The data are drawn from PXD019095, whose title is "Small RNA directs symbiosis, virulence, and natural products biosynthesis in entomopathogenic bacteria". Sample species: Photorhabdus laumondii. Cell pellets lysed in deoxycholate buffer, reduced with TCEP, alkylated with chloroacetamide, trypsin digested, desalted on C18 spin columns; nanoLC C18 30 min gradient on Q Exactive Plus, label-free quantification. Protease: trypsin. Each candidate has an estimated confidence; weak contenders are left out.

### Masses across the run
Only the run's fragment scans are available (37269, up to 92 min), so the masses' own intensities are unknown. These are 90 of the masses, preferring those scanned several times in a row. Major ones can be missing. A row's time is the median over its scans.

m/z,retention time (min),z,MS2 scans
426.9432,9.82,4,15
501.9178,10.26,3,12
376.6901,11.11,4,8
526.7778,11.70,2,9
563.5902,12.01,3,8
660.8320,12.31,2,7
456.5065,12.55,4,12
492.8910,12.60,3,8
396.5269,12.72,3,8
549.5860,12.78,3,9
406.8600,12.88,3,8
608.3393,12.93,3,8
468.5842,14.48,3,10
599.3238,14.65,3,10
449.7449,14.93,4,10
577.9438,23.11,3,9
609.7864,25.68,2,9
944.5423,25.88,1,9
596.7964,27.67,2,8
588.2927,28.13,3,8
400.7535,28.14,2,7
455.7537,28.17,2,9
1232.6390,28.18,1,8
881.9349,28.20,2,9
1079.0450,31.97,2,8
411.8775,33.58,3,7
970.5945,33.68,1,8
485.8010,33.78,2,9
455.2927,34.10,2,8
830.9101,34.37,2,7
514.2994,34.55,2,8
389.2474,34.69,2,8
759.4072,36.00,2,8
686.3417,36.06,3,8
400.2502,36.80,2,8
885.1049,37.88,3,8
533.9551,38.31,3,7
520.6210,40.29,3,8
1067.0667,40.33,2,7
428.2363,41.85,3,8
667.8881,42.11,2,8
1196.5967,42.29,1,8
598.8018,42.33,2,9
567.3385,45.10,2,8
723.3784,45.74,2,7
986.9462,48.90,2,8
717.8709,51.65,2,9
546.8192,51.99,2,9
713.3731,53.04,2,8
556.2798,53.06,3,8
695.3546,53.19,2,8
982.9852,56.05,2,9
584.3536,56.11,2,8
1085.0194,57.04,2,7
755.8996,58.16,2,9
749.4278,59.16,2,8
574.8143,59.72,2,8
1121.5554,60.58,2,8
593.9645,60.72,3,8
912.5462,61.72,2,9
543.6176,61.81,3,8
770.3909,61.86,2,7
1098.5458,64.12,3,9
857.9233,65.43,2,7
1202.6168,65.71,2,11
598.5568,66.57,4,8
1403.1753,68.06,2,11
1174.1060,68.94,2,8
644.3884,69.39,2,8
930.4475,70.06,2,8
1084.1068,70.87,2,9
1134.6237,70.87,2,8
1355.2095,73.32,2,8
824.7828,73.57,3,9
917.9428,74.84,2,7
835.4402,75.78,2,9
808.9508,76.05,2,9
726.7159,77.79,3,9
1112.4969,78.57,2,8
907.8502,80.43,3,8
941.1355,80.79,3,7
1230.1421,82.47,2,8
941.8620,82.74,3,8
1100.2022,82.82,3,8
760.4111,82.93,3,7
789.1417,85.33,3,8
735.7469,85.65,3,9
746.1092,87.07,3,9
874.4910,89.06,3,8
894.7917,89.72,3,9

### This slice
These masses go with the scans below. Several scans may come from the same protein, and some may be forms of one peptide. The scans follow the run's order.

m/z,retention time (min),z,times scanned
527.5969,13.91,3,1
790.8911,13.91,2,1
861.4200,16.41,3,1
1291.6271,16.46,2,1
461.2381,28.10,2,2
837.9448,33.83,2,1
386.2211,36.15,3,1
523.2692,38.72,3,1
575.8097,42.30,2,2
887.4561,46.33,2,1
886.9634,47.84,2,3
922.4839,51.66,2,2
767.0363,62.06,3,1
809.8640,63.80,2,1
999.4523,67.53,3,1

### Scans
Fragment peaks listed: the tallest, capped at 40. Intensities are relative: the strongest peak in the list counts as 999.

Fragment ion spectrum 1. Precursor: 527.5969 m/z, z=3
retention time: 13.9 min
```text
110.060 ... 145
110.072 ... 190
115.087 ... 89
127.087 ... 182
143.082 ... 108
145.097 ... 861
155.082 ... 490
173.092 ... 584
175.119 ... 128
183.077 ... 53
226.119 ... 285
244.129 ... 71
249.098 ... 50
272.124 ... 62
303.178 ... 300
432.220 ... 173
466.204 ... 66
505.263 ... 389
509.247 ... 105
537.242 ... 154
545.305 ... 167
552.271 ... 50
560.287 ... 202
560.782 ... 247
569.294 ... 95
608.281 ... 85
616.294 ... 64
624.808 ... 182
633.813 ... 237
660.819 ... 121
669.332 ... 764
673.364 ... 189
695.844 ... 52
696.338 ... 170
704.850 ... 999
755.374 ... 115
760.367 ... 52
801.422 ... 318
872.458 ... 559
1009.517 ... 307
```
Hits:
  ATAAEQHAQQLEQR (0.99)
Source protein: Porin (GPY51_15790, A0A6L9JQD4)
Labelled peaks:
175.119,y1
303.178,y2
432.220,y3
545.305,y4
673.364,y5
801.422,y6
872.458,y7
1009.517,y8
505.263,y8^2
569.294,y9^2
633.813,y10^2
669.332,y11^2
704.850,y12^2
755.374,y13^2
173.092,b2
244.129,b3
560.287,y9-H2O^2
560.782,y9-NH3^2
624.808,y10-H2O^2
660.819,y11-NH3^2
695.844,y12-H2O^2
696.338,y12-NH3^2
155.082,b2-H2O
226.119,b3-H2O
145.097,a2
115.087,internal-AA-CO
143.082,internal-AA
272.124,internal-AAE
466.204,internal-AEQH
110.072,Imm-H

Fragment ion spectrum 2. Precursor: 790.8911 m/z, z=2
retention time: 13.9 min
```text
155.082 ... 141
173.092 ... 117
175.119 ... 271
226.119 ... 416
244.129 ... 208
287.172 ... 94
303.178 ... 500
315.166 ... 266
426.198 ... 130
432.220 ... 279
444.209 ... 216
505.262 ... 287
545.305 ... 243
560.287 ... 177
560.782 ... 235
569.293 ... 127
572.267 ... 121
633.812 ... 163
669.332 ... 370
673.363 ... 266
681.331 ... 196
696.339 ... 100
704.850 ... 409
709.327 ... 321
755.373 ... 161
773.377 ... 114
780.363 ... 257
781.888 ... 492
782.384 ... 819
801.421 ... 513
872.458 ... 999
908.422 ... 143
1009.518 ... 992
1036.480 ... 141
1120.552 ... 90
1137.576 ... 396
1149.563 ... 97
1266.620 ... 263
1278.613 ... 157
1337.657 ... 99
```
The same neutral mass as scan 1, in a different charge state and at about the same time. The peaks in common include scan 1's y7, y8, y8^2, y9^2, y10^2, y11^2, y12^2 and y13^2.
Hits:
  ATAAEQHAQQLEQR (0.99)
Source protein: Porin (GPY51_15790, A0A6L9JQD4)
Labelled peaks:
175.119,y1
303.178,y2
432.220,y3
545.305,y4
673.363,y5
801.421,y6
872.458,y7
1009.518,y8
505.262,y8^2
1137.576,y9
569.293,y9^2
1266.620,y10
633.812,y10^2
1337.657,y11
669.332,y11^2
704.850,y12^2
755.373,y13^2
173.092,b2
244.129,b3
315.166,b4
444.209,b5
572.267,b6
709.327,b7
780.363,b8
908.422,b9
1036.480,b10
1149.563,b11
1278.613,b12
1120.552,y9-NH3
560.287,y9-H2O^2
560.782,y9-NH3^2
696.339,y12-NH3^2
155.082,b2-H2O
226.119,b3-H2O
426.198,b5-H2O
287.172,a4
681.331,a7
781.888,parent-H2O^2
782.384,parent-NH3^2

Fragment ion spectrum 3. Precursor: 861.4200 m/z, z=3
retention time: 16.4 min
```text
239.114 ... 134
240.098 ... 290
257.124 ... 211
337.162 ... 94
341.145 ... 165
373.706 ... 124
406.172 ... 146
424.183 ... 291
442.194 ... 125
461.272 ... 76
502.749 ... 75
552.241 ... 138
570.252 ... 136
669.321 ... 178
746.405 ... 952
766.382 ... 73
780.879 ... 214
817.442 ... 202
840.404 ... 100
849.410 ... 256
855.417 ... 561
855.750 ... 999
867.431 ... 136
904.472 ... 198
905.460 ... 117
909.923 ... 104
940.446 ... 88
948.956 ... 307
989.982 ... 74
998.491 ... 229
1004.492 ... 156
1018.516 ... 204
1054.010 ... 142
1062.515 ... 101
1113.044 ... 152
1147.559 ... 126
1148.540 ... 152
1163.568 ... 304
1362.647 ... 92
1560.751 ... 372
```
Hits:
  QQTTQVAQHPTSQENSAPSTSNLK (0.99)
Source protein: Porin (GPY51_15790, A0A6L9JQD4)
Labelled peaks:
461.272,y4
746.405,y7
373.706,y7^2
817.442,y8
904.472,y9
1018.516,y10
1147.559,y11
1362.647,y13
1560.751,y15
780.879,y15^2
849.410,y16^2
948.956,y18^2
998.491,y19^2
1062.515,y20^2
1113.044,y21^2
1163.568,y22^2
257.124,b2
840.404,y16-H2O^2
940.446,y18-NH3^2
989.982,y19-NH3^2
1054.010,y20-NH3^2
239.114,b2-H2O
240.098,b2-NH3
341.145,b3-NH3
442.194,b4-NH3
570.252,b5-NH3
669.321,b6-NH3
867.431,b8-H2O
1004.492,b9-H2O
502.749,b9-H2O^2
909.923,b17-H2O^2
855.417,parent-H2O^3
855.750,parent-NH3^3
337.162,internal-AQH

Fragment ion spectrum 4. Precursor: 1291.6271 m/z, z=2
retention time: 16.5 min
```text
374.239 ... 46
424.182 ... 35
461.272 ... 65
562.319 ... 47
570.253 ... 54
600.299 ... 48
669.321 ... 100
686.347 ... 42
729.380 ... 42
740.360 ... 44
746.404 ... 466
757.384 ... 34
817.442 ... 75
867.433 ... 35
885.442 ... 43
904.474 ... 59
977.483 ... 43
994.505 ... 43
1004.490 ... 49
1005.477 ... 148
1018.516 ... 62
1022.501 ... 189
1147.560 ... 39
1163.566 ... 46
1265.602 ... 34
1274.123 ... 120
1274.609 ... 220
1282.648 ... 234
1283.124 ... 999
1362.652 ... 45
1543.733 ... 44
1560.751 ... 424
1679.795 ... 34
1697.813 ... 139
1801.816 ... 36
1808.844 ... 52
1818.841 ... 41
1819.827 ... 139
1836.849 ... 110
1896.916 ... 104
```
Same neutral mass as scan 3, in a different charge state and at about the same time. Recurring here: scan 3's y7, y8, y9, y10, y11, y13, y15 and y22^2.
Hits:
  QQTTQVAQHPTSQENSAPSTSNLK (0.99)
Source protein: Porin (GPY51_15790, A0A6L9JQD4)
Labelled peaks:
374.239,y3
461.272,y4
562.319,y5
746.404,y7
817.442,y8
904.474,y9
1018.516,y10
1147.560,y11
1362.652,y13
1560.751,y15
1697.813,y16
1896.916,y18
1163.566,y22^2
686.347,b6
757.384,b7
885.442,b8
1022.501,b9
1836.849,b17
729.380,y7-NH3
1543.733,y15-NH3
1679.795,y16-H2O
1808.844,y17-NH3
570.253,b5-NH3
669.321,b6-NH3
740.360,b7-NH3
867.433,b8-H2O
1004.490,b9-H2O
1005.477,b9-NH3
1818.841,b17-H2O
1819.827,b17-NH3
994.505,a9
1283.124,parent-NH3^2
600.299,internal-PSTSNL

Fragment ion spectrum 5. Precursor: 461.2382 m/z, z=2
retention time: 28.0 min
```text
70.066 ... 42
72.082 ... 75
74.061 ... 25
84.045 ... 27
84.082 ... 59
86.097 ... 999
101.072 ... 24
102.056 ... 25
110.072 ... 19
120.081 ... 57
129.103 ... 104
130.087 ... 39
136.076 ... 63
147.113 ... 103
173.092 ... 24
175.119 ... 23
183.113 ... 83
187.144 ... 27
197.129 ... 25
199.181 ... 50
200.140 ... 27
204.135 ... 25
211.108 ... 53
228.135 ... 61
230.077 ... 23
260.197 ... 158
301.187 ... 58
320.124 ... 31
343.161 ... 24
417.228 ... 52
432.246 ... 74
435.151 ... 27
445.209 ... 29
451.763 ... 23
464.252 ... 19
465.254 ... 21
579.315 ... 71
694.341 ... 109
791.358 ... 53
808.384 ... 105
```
Hits:
  LNDFGDLK (0.99)
Source protein: Porin (GPY51_15790, A0A6L9JQD4)
Labelled peaks:
147.113,y1
260.197,y2
432.246,y4
579.315,y5
694.341,y6
808.384,y7
228.135,b2
343.161,b3
129.103,y1-H2O
130.087,y1-NH3
791.358,y7-NH3
211.108,b2-NH3
200.140,a2
230.077,internal-ND
320.124,internal-DFG
435.151,internal-DFGD
84.082,Imm-K-NH3
86.097,Imm-L/I
120.081,Imm-F

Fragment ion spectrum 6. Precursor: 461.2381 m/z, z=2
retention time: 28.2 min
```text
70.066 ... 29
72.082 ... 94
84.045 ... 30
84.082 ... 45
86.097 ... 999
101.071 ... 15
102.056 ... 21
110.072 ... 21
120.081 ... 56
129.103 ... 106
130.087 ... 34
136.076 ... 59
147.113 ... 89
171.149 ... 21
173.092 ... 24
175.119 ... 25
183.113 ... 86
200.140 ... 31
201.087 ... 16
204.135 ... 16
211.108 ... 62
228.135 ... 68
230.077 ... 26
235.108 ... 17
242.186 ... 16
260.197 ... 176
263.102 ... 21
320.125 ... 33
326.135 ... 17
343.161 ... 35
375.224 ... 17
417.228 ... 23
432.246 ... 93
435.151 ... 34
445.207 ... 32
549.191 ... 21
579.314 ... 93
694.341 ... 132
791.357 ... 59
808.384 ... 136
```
The same precursor as scan 5 and at about the same time. Shared peaks include that scan's b2, b3, y1, y2, y4, y5, y6 and y7.
Hits:
  LNDFGDLK (0.99)
Source protein: Porin (GPY51_15790, A0A6L9JQD4)
Labelled peaks:
147.113,y1
260.197,y2
375.224,y3
432.246,y4
579.314,y5
694.341,y6
808.384,y7
228.135,b2
343.161,b3
129.103,y1-H2O
130.087,y1-NH3
242.186,y2-H2O
791.357,y7-NH3
211.108,b2-NH3
326.135,b3-NH3
200.140,a2
230.077,internal-ND
235.108,internal-DF-CO
263.102,internal-DF
320.125,internal-DFG
435.151,internal-DFGD
84.082,Imm-K-NH3
86.097,Imm-L/I
120.081,Imm-F

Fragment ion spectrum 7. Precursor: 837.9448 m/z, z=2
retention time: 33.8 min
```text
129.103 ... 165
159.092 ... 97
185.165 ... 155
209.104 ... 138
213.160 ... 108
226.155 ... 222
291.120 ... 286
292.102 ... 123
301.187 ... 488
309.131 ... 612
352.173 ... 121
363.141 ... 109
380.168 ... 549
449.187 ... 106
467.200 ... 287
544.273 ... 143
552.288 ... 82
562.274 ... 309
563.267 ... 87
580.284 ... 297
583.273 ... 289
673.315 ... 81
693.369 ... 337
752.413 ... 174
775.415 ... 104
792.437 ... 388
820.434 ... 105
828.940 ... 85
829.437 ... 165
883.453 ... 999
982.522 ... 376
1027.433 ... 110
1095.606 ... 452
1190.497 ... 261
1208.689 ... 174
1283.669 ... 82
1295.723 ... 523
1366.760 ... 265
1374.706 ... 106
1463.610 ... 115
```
Hits:
  GNHASIIVPLENEPKG (0.99)
Source protein: Cold shock-like protein CspD (cspD, A0A6L9JDT5)
Labelled peaks:
301.187,y3
544.273,y5
673.315,y6
883.453,y8
982.522,y9
1095.606,y10
1208.689,y11
1295.723,y12
1366.760,y13
752.413,y14^2
309.131,b3
380.168,b4
467.200,b5
580.284,b6
693.369,b7
792.437,b8
1374.706,b13
291.120,b3-H2O
292.102,b3-NH3
363.141,b4-NH3
449.187,b5-H2O
562.274,b6-H2O
775.415,b8-NH3
352.173,a4
552.288,a6
828.940,parent-H2O^2
829.437,parent-NH3^2
185.165,internal-IV-CO
209.104,internal-HA
213.160,internal-IV
226.155,internal-PK
583.273,internal-PLENE

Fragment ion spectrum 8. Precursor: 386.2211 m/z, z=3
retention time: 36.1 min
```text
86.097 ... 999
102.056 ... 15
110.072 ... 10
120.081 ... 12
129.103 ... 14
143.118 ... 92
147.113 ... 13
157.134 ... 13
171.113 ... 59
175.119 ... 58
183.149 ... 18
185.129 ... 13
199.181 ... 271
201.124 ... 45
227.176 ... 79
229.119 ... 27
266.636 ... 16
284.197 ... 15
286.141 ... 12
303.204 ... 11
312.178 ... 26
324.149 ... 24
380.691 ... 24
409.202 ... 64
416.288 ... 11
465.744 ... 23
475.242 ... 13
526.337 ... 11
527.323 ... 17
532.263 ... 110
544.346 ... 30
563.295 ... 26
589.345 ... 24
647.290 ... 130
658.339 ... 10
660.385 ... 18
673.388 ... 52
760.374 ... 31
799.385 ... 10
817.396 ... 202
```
Hits:
  ILIGLDGYHR (0.99)
Source protein: Porin (GPY51_15790, A0A6L9JQD4)
Labelled peaks:
175.119,y1
312.178,y2
475.242,y3
532.263,y4
266.636,y4^2
647.290,y5
324.149,y5^2
760.374,y6
380.691,y6^2
817.396,y7
409.202,y7^2
465.744,y8^2
227.176,b2
799.385,y7-H2O
199.181,a2
143.118,internal-IG-CO
171.113,internal-IG
201.124,internal-LD-CO
229.119,internal-LD
284.197,internal-LIG
286.141,internal-GLD
86.097,Imm-L/I
110.072,Imm-H

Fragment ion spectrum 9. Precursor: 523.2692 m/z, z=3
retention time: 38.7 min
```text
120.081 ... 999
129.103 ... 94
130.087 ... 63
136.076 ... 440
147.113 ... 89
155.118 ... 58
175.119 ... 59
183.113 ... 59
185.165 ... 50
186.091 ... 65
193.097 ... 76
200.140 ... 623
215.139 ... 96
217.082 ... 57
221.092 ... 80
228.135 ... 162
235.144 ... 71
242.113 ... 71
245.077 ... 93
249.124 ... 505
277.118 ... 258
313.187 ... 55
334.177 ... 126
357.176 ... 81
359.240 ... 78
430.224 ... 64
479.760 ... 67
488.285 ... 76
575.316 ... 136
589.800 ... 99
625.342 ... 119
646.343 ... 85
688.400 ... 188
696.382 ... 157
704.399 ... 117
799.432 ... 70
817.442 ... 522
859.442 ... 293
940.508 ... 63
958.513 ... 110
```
Hits:
  FELGYVYAHNNIK (0.99)
Source protein: Porin (GPY51_15790, A0A6L9JQD4)
Labelled peaks:
147.113,y1
488.285,y4
625.342,y5
696.382,y6
859.442,y7
430.224,y7^2
958.513,y8
479.760,y8^2
589.800,y10^2
646.343,y11^2
277.118,b2
129.103,y1-H2O
130.087,y1-NH3
249.124,a2
193.097,internal-GY-CO
200.140,internal-NI-CO
221.092,internal-GY
228.135,internal-NI
334.177,internal-LGY
120.081,Imm-F
136.076,Imm-Y

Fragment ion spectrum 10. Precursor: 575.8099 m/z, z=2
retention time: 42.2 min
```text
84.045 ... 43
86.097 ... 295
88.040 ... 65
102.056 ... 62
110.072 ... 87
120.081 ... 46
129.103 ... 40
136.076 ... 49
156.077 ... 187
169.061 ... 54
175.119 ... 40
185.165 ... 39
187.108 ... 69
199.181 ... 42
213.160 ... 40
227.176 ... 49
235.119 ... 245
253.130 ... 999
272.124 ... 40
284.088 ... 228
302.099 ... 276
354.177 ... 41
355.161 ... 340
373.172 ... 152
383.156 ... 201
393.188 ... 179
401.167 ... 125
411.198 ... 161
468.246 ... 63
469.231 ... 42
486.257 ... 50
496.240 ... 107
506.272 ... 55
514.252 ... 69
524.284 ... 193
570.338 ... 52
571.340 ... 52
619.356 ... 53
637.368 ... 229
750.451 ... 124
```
Hits:
  EGDVILLGTPH (0.99)
Source protein: 2-hydroxyhepta-2,4-diene-1,7-dioate isomerase (GPY51_03490, A0A6L9JFZ4)
Labelled peaks:
156.077,y1
253.130,y2
354.177,y3
411.198,y4
524.284,y5
637.368,y6
750.451,y7
302.099,b3
401.167,b4
514.252,b5
235.119,y2-H2O
393.188,y4-H2O
506.272,y5-H2O
619.356,y6-H2O
169.061,b2-H2O
284.088,b3-H2O
383.156,b4-H2O
496.240,b5-H2O
102.056,a1
373.172,a4
486.257,a5
185.165,internal-VI-CO
199.181,internal-IL-CO
213.160,internal-VI
227.176,internal-IL
272.124,internal-GDV
84.045,Imm-E-H2O
86.097,Imm-L/I
88.040,Imm-D
110.072,Imm-H

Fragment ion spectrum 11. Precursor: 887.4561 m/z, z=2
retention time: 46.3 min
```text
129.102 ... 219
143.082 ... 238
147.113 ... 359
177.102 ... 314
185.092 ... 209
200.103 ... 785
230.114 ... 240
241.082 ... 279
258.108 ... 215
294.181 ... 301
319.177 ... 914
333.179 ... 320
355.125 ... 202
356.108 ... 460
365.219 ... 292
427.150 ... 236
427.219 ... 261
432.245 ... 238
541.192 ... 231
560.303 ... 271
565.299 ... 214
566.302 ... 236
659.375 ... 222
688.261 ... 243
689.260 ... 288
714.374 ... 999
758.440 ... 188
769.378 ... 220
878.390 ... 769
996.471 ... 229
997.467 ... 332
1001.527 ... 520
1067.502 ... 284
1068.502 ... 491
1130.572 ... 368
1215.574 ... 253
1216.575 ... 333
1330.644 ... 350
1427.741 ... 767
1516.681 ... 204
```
Hits:
  AAGFPSLEN[Deamidated]QVVQVGEK (0.80)
  AAGFPSLENQ[Deamidated]VVQVGEK (0.15)
Source protein: 2-hydroxyhepta-2,4-diene-1,7-dioate isomerase (GPY51_03490, A0A6L9JFZ4)
Labelled peaks for the first candidate:
147.113,y1
333.179,y3
432.245,y4
560.303,y5
659.375,y6
758.440,y7
1001.527,y9
1130.572,y10
1427.741,y13
714.374,y13^2
143.082,b2
200.103,b3
129.102,y1-H2O
427.219,internal-PSLE

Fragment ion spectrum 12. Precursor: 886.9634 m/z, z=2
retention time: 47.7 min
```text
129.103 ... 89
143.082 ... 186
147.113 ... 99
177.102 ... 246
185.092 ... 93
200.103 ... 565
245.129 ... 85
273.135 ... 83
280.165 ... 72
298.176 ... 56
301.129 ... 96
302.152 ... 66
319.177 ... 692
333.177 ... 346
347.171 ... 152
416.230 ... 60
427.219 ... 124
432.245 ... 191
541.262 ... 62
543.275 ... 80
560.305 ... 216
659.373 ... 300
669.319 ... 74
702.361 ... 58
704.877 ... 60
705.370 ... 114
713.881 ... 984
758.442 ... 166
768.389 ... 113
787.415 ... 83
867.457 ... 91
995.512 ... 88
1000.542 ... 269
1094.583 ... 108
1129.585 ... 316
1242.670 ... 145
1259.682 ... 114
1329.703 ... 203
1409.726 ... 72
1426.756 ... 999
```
Hits:
  AAGFPSLENQVVQVGEK (0.99)
Source protein: 2-hydroxyhepta-2,4-diene-1,7-dioate isomerase (GPY51_03490, A0A6L9JFZ4)
Labelled peaks:
147.113,y1
333.177,y3
432.245,y4
560.305,y5
659.373,y6
758.442,y7
1000.542,y9
1129.585,y10
1242.670,y11
1329.703,y12
1426.756,y13
713.881,y13^2
787.415,y14^2
143.082,b2
200.103,b3
347.171,b4
129.103,y1-H2O
543.275,y5-NH3
1409.726,y13-NH3
704.877,y13-H2O^2
705.370,y13-NH3^2
319.177,a4
185.092,internal-PS
245.129,internal-FP
280.165,internal-PSL-H2O
298.176,internal-PSL
302.152,internal-GFP
427.219,internal-PSLE
541.262,internal-PSLEN
669.319,internal-PSLENQ

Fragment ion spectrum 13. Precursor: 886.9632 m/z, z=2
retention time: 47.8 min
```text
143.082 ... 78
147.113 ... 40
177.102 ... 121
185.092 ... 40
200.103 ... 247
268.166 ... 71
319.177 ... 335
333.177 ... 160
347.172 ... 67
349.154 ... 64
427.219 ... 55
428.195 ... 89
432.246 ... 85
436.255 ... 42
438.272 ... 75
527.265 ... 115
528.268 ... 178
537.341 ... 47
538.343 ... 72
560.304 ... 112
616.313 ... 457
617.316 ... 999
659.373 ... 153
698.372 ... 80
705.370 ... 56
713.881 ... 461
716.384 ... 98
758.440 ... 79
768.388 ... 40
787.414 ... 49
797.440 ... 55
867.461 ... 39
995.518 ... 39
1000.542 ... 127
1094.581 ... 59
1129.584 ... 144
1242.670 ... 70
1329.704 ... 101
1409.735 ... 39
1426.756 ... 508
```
The same precursor as scan 12 and at about the same time. The peaks in common include scan 12's y7, y9, y10, y11, y12, y13, y13^2 and y14^2.
Hits:
  AAGFPSLENQVVQVGEK (0.99)
Source protein: 2-hydroxyhepta-2,4-diene-1,7-dioate isomerase (GPY51_03490, A0A6L9JFZ4)
Labelled peaks:
147.113,y1
333.177,y3
432.246,y4
560.304,y5
659.373,y6
758.440,y7
1000.542,y9
1129.584,y10
1242.670,y11
1329.704,y12
1426.756,y13
713.881,y13^2
787.414,y14^2
143.082,b2
200.103,b3
347.172,b4
1409.735,y13-NH3
705.370,y13-NH3^2
319.177,a4
185.092,internal-PS
427.219,internal-PSLE

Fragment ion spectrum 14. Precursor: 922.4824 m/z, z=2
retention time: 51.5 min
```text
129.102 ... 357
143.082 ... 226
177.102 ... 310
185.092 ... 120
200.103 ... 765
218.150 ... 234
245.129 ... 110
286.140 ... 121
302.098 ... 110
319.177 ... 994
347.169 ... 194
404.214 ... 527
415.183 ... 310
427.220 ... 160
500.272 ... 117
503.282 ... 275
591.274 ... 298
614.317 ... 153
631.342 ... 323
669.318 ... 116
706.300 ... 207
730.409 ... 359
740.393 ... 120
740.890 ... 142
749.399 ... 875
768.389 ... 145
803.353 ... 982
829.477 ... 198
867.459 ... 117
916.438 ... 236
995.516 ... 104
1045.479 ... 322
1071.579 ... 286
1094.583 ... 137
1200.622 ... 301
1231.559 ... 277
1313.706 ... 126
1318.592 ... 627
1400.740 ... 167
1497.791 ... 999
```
Against scan 12, this peptide measures about 71.04 Da heavier. Shared peaks include scan 12's b2, b3 and b4. Shifted by that mass: that scan's y1 to 218.150 (y2 here), y3 to 404.214 (y4 here), y4 to 503.282 (y5 here), y5 to 631.342 (y6 here), y6 to 730.409 (y7 here).
Hits:
  AAGFPSLENQVVQVGEKA (0.99)
Source protein: 2-hydroxyhepta-2,4-diene-1,7-dioate isomerase (GPY51_03490, A0A6L9JFZ4)
Labelled peaks:
218.150,y2
404.214,y4
503.282,y5
631.342,y6
730.409,y7
829.477,y8
1071.579,y10
1200.622,y11
1313.706,y12
1400.740,y13
749.399,y14^2
143.082,b2
200.103,b3
347.169,b4
614.317,y6-NH3
740.393,y14-H2O^2
740.890,y14-NH3^2
319.177,a4
185.092,internal-PS
245.129,internal-FP
286.140,internal-VGE
427.220,internal-PSLE
669.318,internal-PSLENQ

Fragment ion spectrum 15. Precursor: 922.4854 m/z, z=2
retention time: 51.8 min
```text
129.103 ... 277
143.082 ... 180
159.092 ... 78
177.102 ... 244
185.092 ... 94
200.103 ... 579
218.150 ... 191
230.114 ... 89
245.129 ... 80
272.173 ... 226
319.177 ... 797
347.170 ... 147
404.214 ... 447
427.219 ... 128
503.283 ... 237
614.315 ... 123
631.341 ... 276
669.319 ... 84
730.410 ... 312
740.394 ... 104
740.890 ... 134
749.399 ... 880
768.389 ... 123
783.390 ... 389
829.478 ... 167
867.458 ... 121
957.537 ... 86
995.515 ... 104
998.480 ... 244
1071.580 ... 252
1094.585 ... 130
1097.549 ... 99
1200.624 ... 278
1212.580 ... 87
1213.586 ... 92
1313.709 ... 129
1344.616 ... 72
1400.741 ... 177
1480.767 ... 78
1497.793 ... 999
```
The same precursor as scan 14 and at about the same time. Recurring here: scan 14's y6, y7, y8, y10, y11, y12, y13 and y14^2.
Hits:
  AAGFPSLENQVVQVGEKA (0.99)
Source protein: 2-hydroxyhepta-2,4-diene-1,7-dioate isomerase (GPY51_03490, A0A6L9JFZ4)
Labelled peaks:
218.150,y2
404.214,y4
503.283,y5
631.341,y6
730.410,y7
829.478,y8
957.537,y9
1071.580,y10
1200.624,y11
1313.709,y12
1400.741,y13
749.399,y14^2
143.082,b2
200.103,b3
347.170,b4
614.315,y6-NH3
740.394,y14-H2O^2
740.890,y14-NH3^2
319.177,a4
185.092,internal-PS
245.129,internal-FP
427.219,internal-PSLE
669.319,internal-PSLENQ

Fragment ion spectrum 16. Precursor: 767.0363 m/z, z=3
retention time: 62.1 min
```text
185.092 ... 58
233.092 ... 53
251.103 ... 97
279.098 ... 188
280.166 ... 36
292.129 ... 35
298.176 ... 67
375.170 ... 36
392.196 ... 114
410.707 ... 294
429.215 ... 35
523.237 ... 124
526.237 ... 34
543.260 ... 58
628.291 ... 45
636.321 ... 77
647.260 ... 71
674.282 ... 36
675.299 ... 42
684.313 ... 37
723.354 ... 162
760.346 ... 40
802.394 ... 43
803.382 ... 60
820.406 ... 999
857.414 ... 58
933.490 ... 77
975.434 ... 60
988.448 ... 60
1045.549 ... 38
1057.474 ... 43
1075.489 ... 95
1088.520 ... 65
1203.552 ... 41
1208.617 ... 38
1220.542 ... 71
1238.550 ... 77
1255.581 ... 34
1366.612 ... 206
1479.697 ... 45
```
Hits:
  YDINTIHMSYQIPSIMNMK (0.99)
Source protein: Porin (GPY51_15790, A0A6L9JQD4)
Labelled peaks:
523.237,y4
636.321,y5
723.354,y6
820.406,y7
410.707,y7^2
933.490,y8
279.098,b2
857.414,b7
429.215,b7^2
988.448,b8
1075.489,b9
1238.550,b10
1366.612,b11
1479.697,b12
375.170,y3-NH3
802.394,y7-H2O
803.382,y7-NH3
1057.474,b9-H2O
1220.542,b10-H2O
675.299,b11-NH3^2
251.103,a2
185.092,internal-PS
280.166,internal-IPS-H2O
292.129,internal-YQ
298.176,internal-IPS
543.260,internal-PSIMN

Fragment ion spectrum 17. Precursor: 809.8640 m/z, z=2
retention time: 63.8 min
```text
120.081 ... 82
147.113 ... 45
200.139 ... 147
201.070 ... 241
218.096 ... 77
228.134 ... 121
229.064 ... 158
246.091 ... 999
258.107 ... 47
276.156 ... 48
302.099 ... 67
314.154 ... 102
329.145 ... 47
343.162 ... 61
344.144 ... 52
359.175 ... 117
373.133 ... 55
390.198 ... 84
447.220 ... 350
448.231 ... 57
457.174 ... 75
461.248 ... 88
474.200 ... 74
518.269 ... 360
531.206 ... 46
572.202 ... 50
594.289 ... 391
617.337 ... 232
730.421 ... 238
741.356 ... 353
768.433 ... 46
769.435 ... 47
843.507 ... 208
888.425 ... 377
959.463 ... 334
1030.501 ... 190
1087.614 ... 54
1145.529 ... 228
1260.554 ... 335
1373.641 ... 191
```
Hits:
  MNLDDAAFFFGNEK (0.99)
Source protein: Porin (GPY51_15790, A0A6L9JQD4)
Labelled peaks:
147.113,y1
276.156,y2
390.198,y3
447.220,y4
594.289,y5
741.356,y6
888.425,y7
959.463,y8
1030.501,y9
1145.529,y10
1260.554,y11
1373.641,y12
246.091,b2
359.175,b3
474.200,b4
229.064,b2-NH3
457.174,b4-NH3
572.202,b5-NH3
218.096,a2
200.139,internal-NL-CO
228.134,internal-NL
258.107,internal-DAA
302.099,internal-DDA
343.162,internal-NLD
344.144,internal-LDD
373.133,internal-DDAA
120.081,Imm-F
448.231,y4 iso1
Another precursor seems to contribute: VALQDAGLSVSDVNDVILVGGQTR, charge 3, m/z 809.44; its peaks: y4 461.248, y5 518.269, y6 617.337, y7 730.421, b8 768.433, y8 843.507

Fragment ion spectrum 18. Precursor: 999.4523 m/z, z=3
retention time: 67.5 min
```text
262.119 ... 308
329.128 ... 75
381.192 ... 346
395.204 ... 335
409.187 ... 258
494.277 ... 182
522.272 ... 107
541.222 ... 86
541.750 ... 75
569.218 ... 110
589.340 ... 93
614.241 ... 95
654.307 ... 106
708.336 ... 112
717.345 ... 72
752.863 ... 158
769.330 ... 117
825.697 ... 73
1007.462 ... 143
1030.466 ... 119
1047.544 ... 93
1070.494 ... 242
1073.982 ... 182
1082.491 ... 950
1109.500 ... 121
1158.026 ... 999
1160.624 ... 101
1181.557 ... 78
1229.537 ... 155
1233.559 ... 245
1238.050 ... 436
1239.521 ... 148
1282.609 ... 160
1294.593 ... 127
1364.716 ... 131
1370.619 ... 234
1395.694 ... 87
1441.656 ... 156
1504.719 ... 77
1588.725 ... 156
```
Hits:
  GFGFIC[Carbamidomethyl]PASGGEDIFAHYSTIQMDGYR (0.99)
Source protein: Cold shock-like protein CspD (cspD, A0A6L9JDT5)
Labelled peaks:
395.204,y3
769.330,y6
1070.494,y9
1233.559,y10
1370.619,y11
1441.656,y12
1588.725,y13
1030.466,y18^2
1073.982,y19^2
1109.500,y20^2
1158.026,y21^2
1238.050,y22^2
1294.593,y23^2
262.119,b3
409.187,b4
522.272,b5
1229.537,y22-NH3^2
381.192,a4
494.277,a5
329.128,internal-C[Carbamidomethyl]PA

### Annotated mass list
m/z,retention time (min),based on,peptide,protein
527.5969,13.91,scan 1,ATAAEQHAQQLEQR,Porin (A0A6L9JQD4)
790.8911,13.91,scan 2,ATAAEQHAQQLEQR,Porin (A0A6L9JQD4)
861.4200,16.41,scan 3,QQTTQVAQHPTSQENSAPSTSNLK,Porin (A0A6L9JQD4)
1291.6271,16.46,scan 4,QQTTQVAQHPTSQENSAPSTSNLK,Porin (A0A6L9JQD4)
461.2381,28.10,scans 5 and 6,LNDFGDLK,Porin (A0A6L9JQD4)
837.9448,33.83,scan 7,GNHASIIVPLENEPKG,cspD
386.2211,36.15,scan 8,ILIGLDGYHR,Porin (A0A6L9JQD4)
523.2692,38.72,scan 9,FELGYVYAHNNIK,Porin (A0A6L9JQD4)
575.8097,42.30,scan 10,EGDVILLGTPH,"2-hydroxyhepta-2,4-diene-1,7-dioate isomerase (A0A6L9JFZ4)"
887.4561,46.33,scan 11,AAGFPSLEN[Deamidated]QVVQVGEK (site uncertain),"2-hydroxyhepta-2,4-diene-1,7-dioate isomerase (A0A6L9JFZ4)"
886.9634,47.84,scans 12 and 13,AAGFPSLENQVVQVGEK,"2-hydroxyhepta-2,4-diene-1,7-dioate isomerase (A0A6L9JFZ4)"
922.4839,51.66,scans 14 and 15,AAGFPSLENQVVQVGEKA,"2-hydroxyhepta-2,4-diene-1,7-dioate isomerase (A0A6L9JFZ4)"
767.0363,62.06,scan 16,YDINTIHMSYQIPSIMNMK,Porin (A0A6L9JQD4)
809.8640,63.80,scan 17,MNLDDAAFFFGNEK,Porin (A0A6L9JQD4)
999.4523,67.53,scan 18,GFGFIC[Carbamidomethyl]PASGGEDIFAHYSTIQMDGYR,cspD

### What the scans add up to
- Scans 1, 2, 3, 4, 5, 6, 8, 9, 16 and 17: 7 peptides of Porin (GPY51_15790, A0A6L9JQD4). These scans cover residues 52-65, 71-102, 145-154, 175-188, 377-389 and 410-428 of its 468 residues.
- Scans 7 and 18: 2 peptides of Cold shock-like protein CspD (cspD, A0A6L9JDT5). These scans cover residues 14-40 and 58-73 of its 73 residues.
- Scans 10, 11, 12, 13, 14 and 15: 3 peptides of 2-hydroxyhepta-2,4-diene-1,7-dioate isomerase (GPY51_03490, A0A6L9JFZ4). These scans cover residues 168-178 and 193-210 of its 210 residues.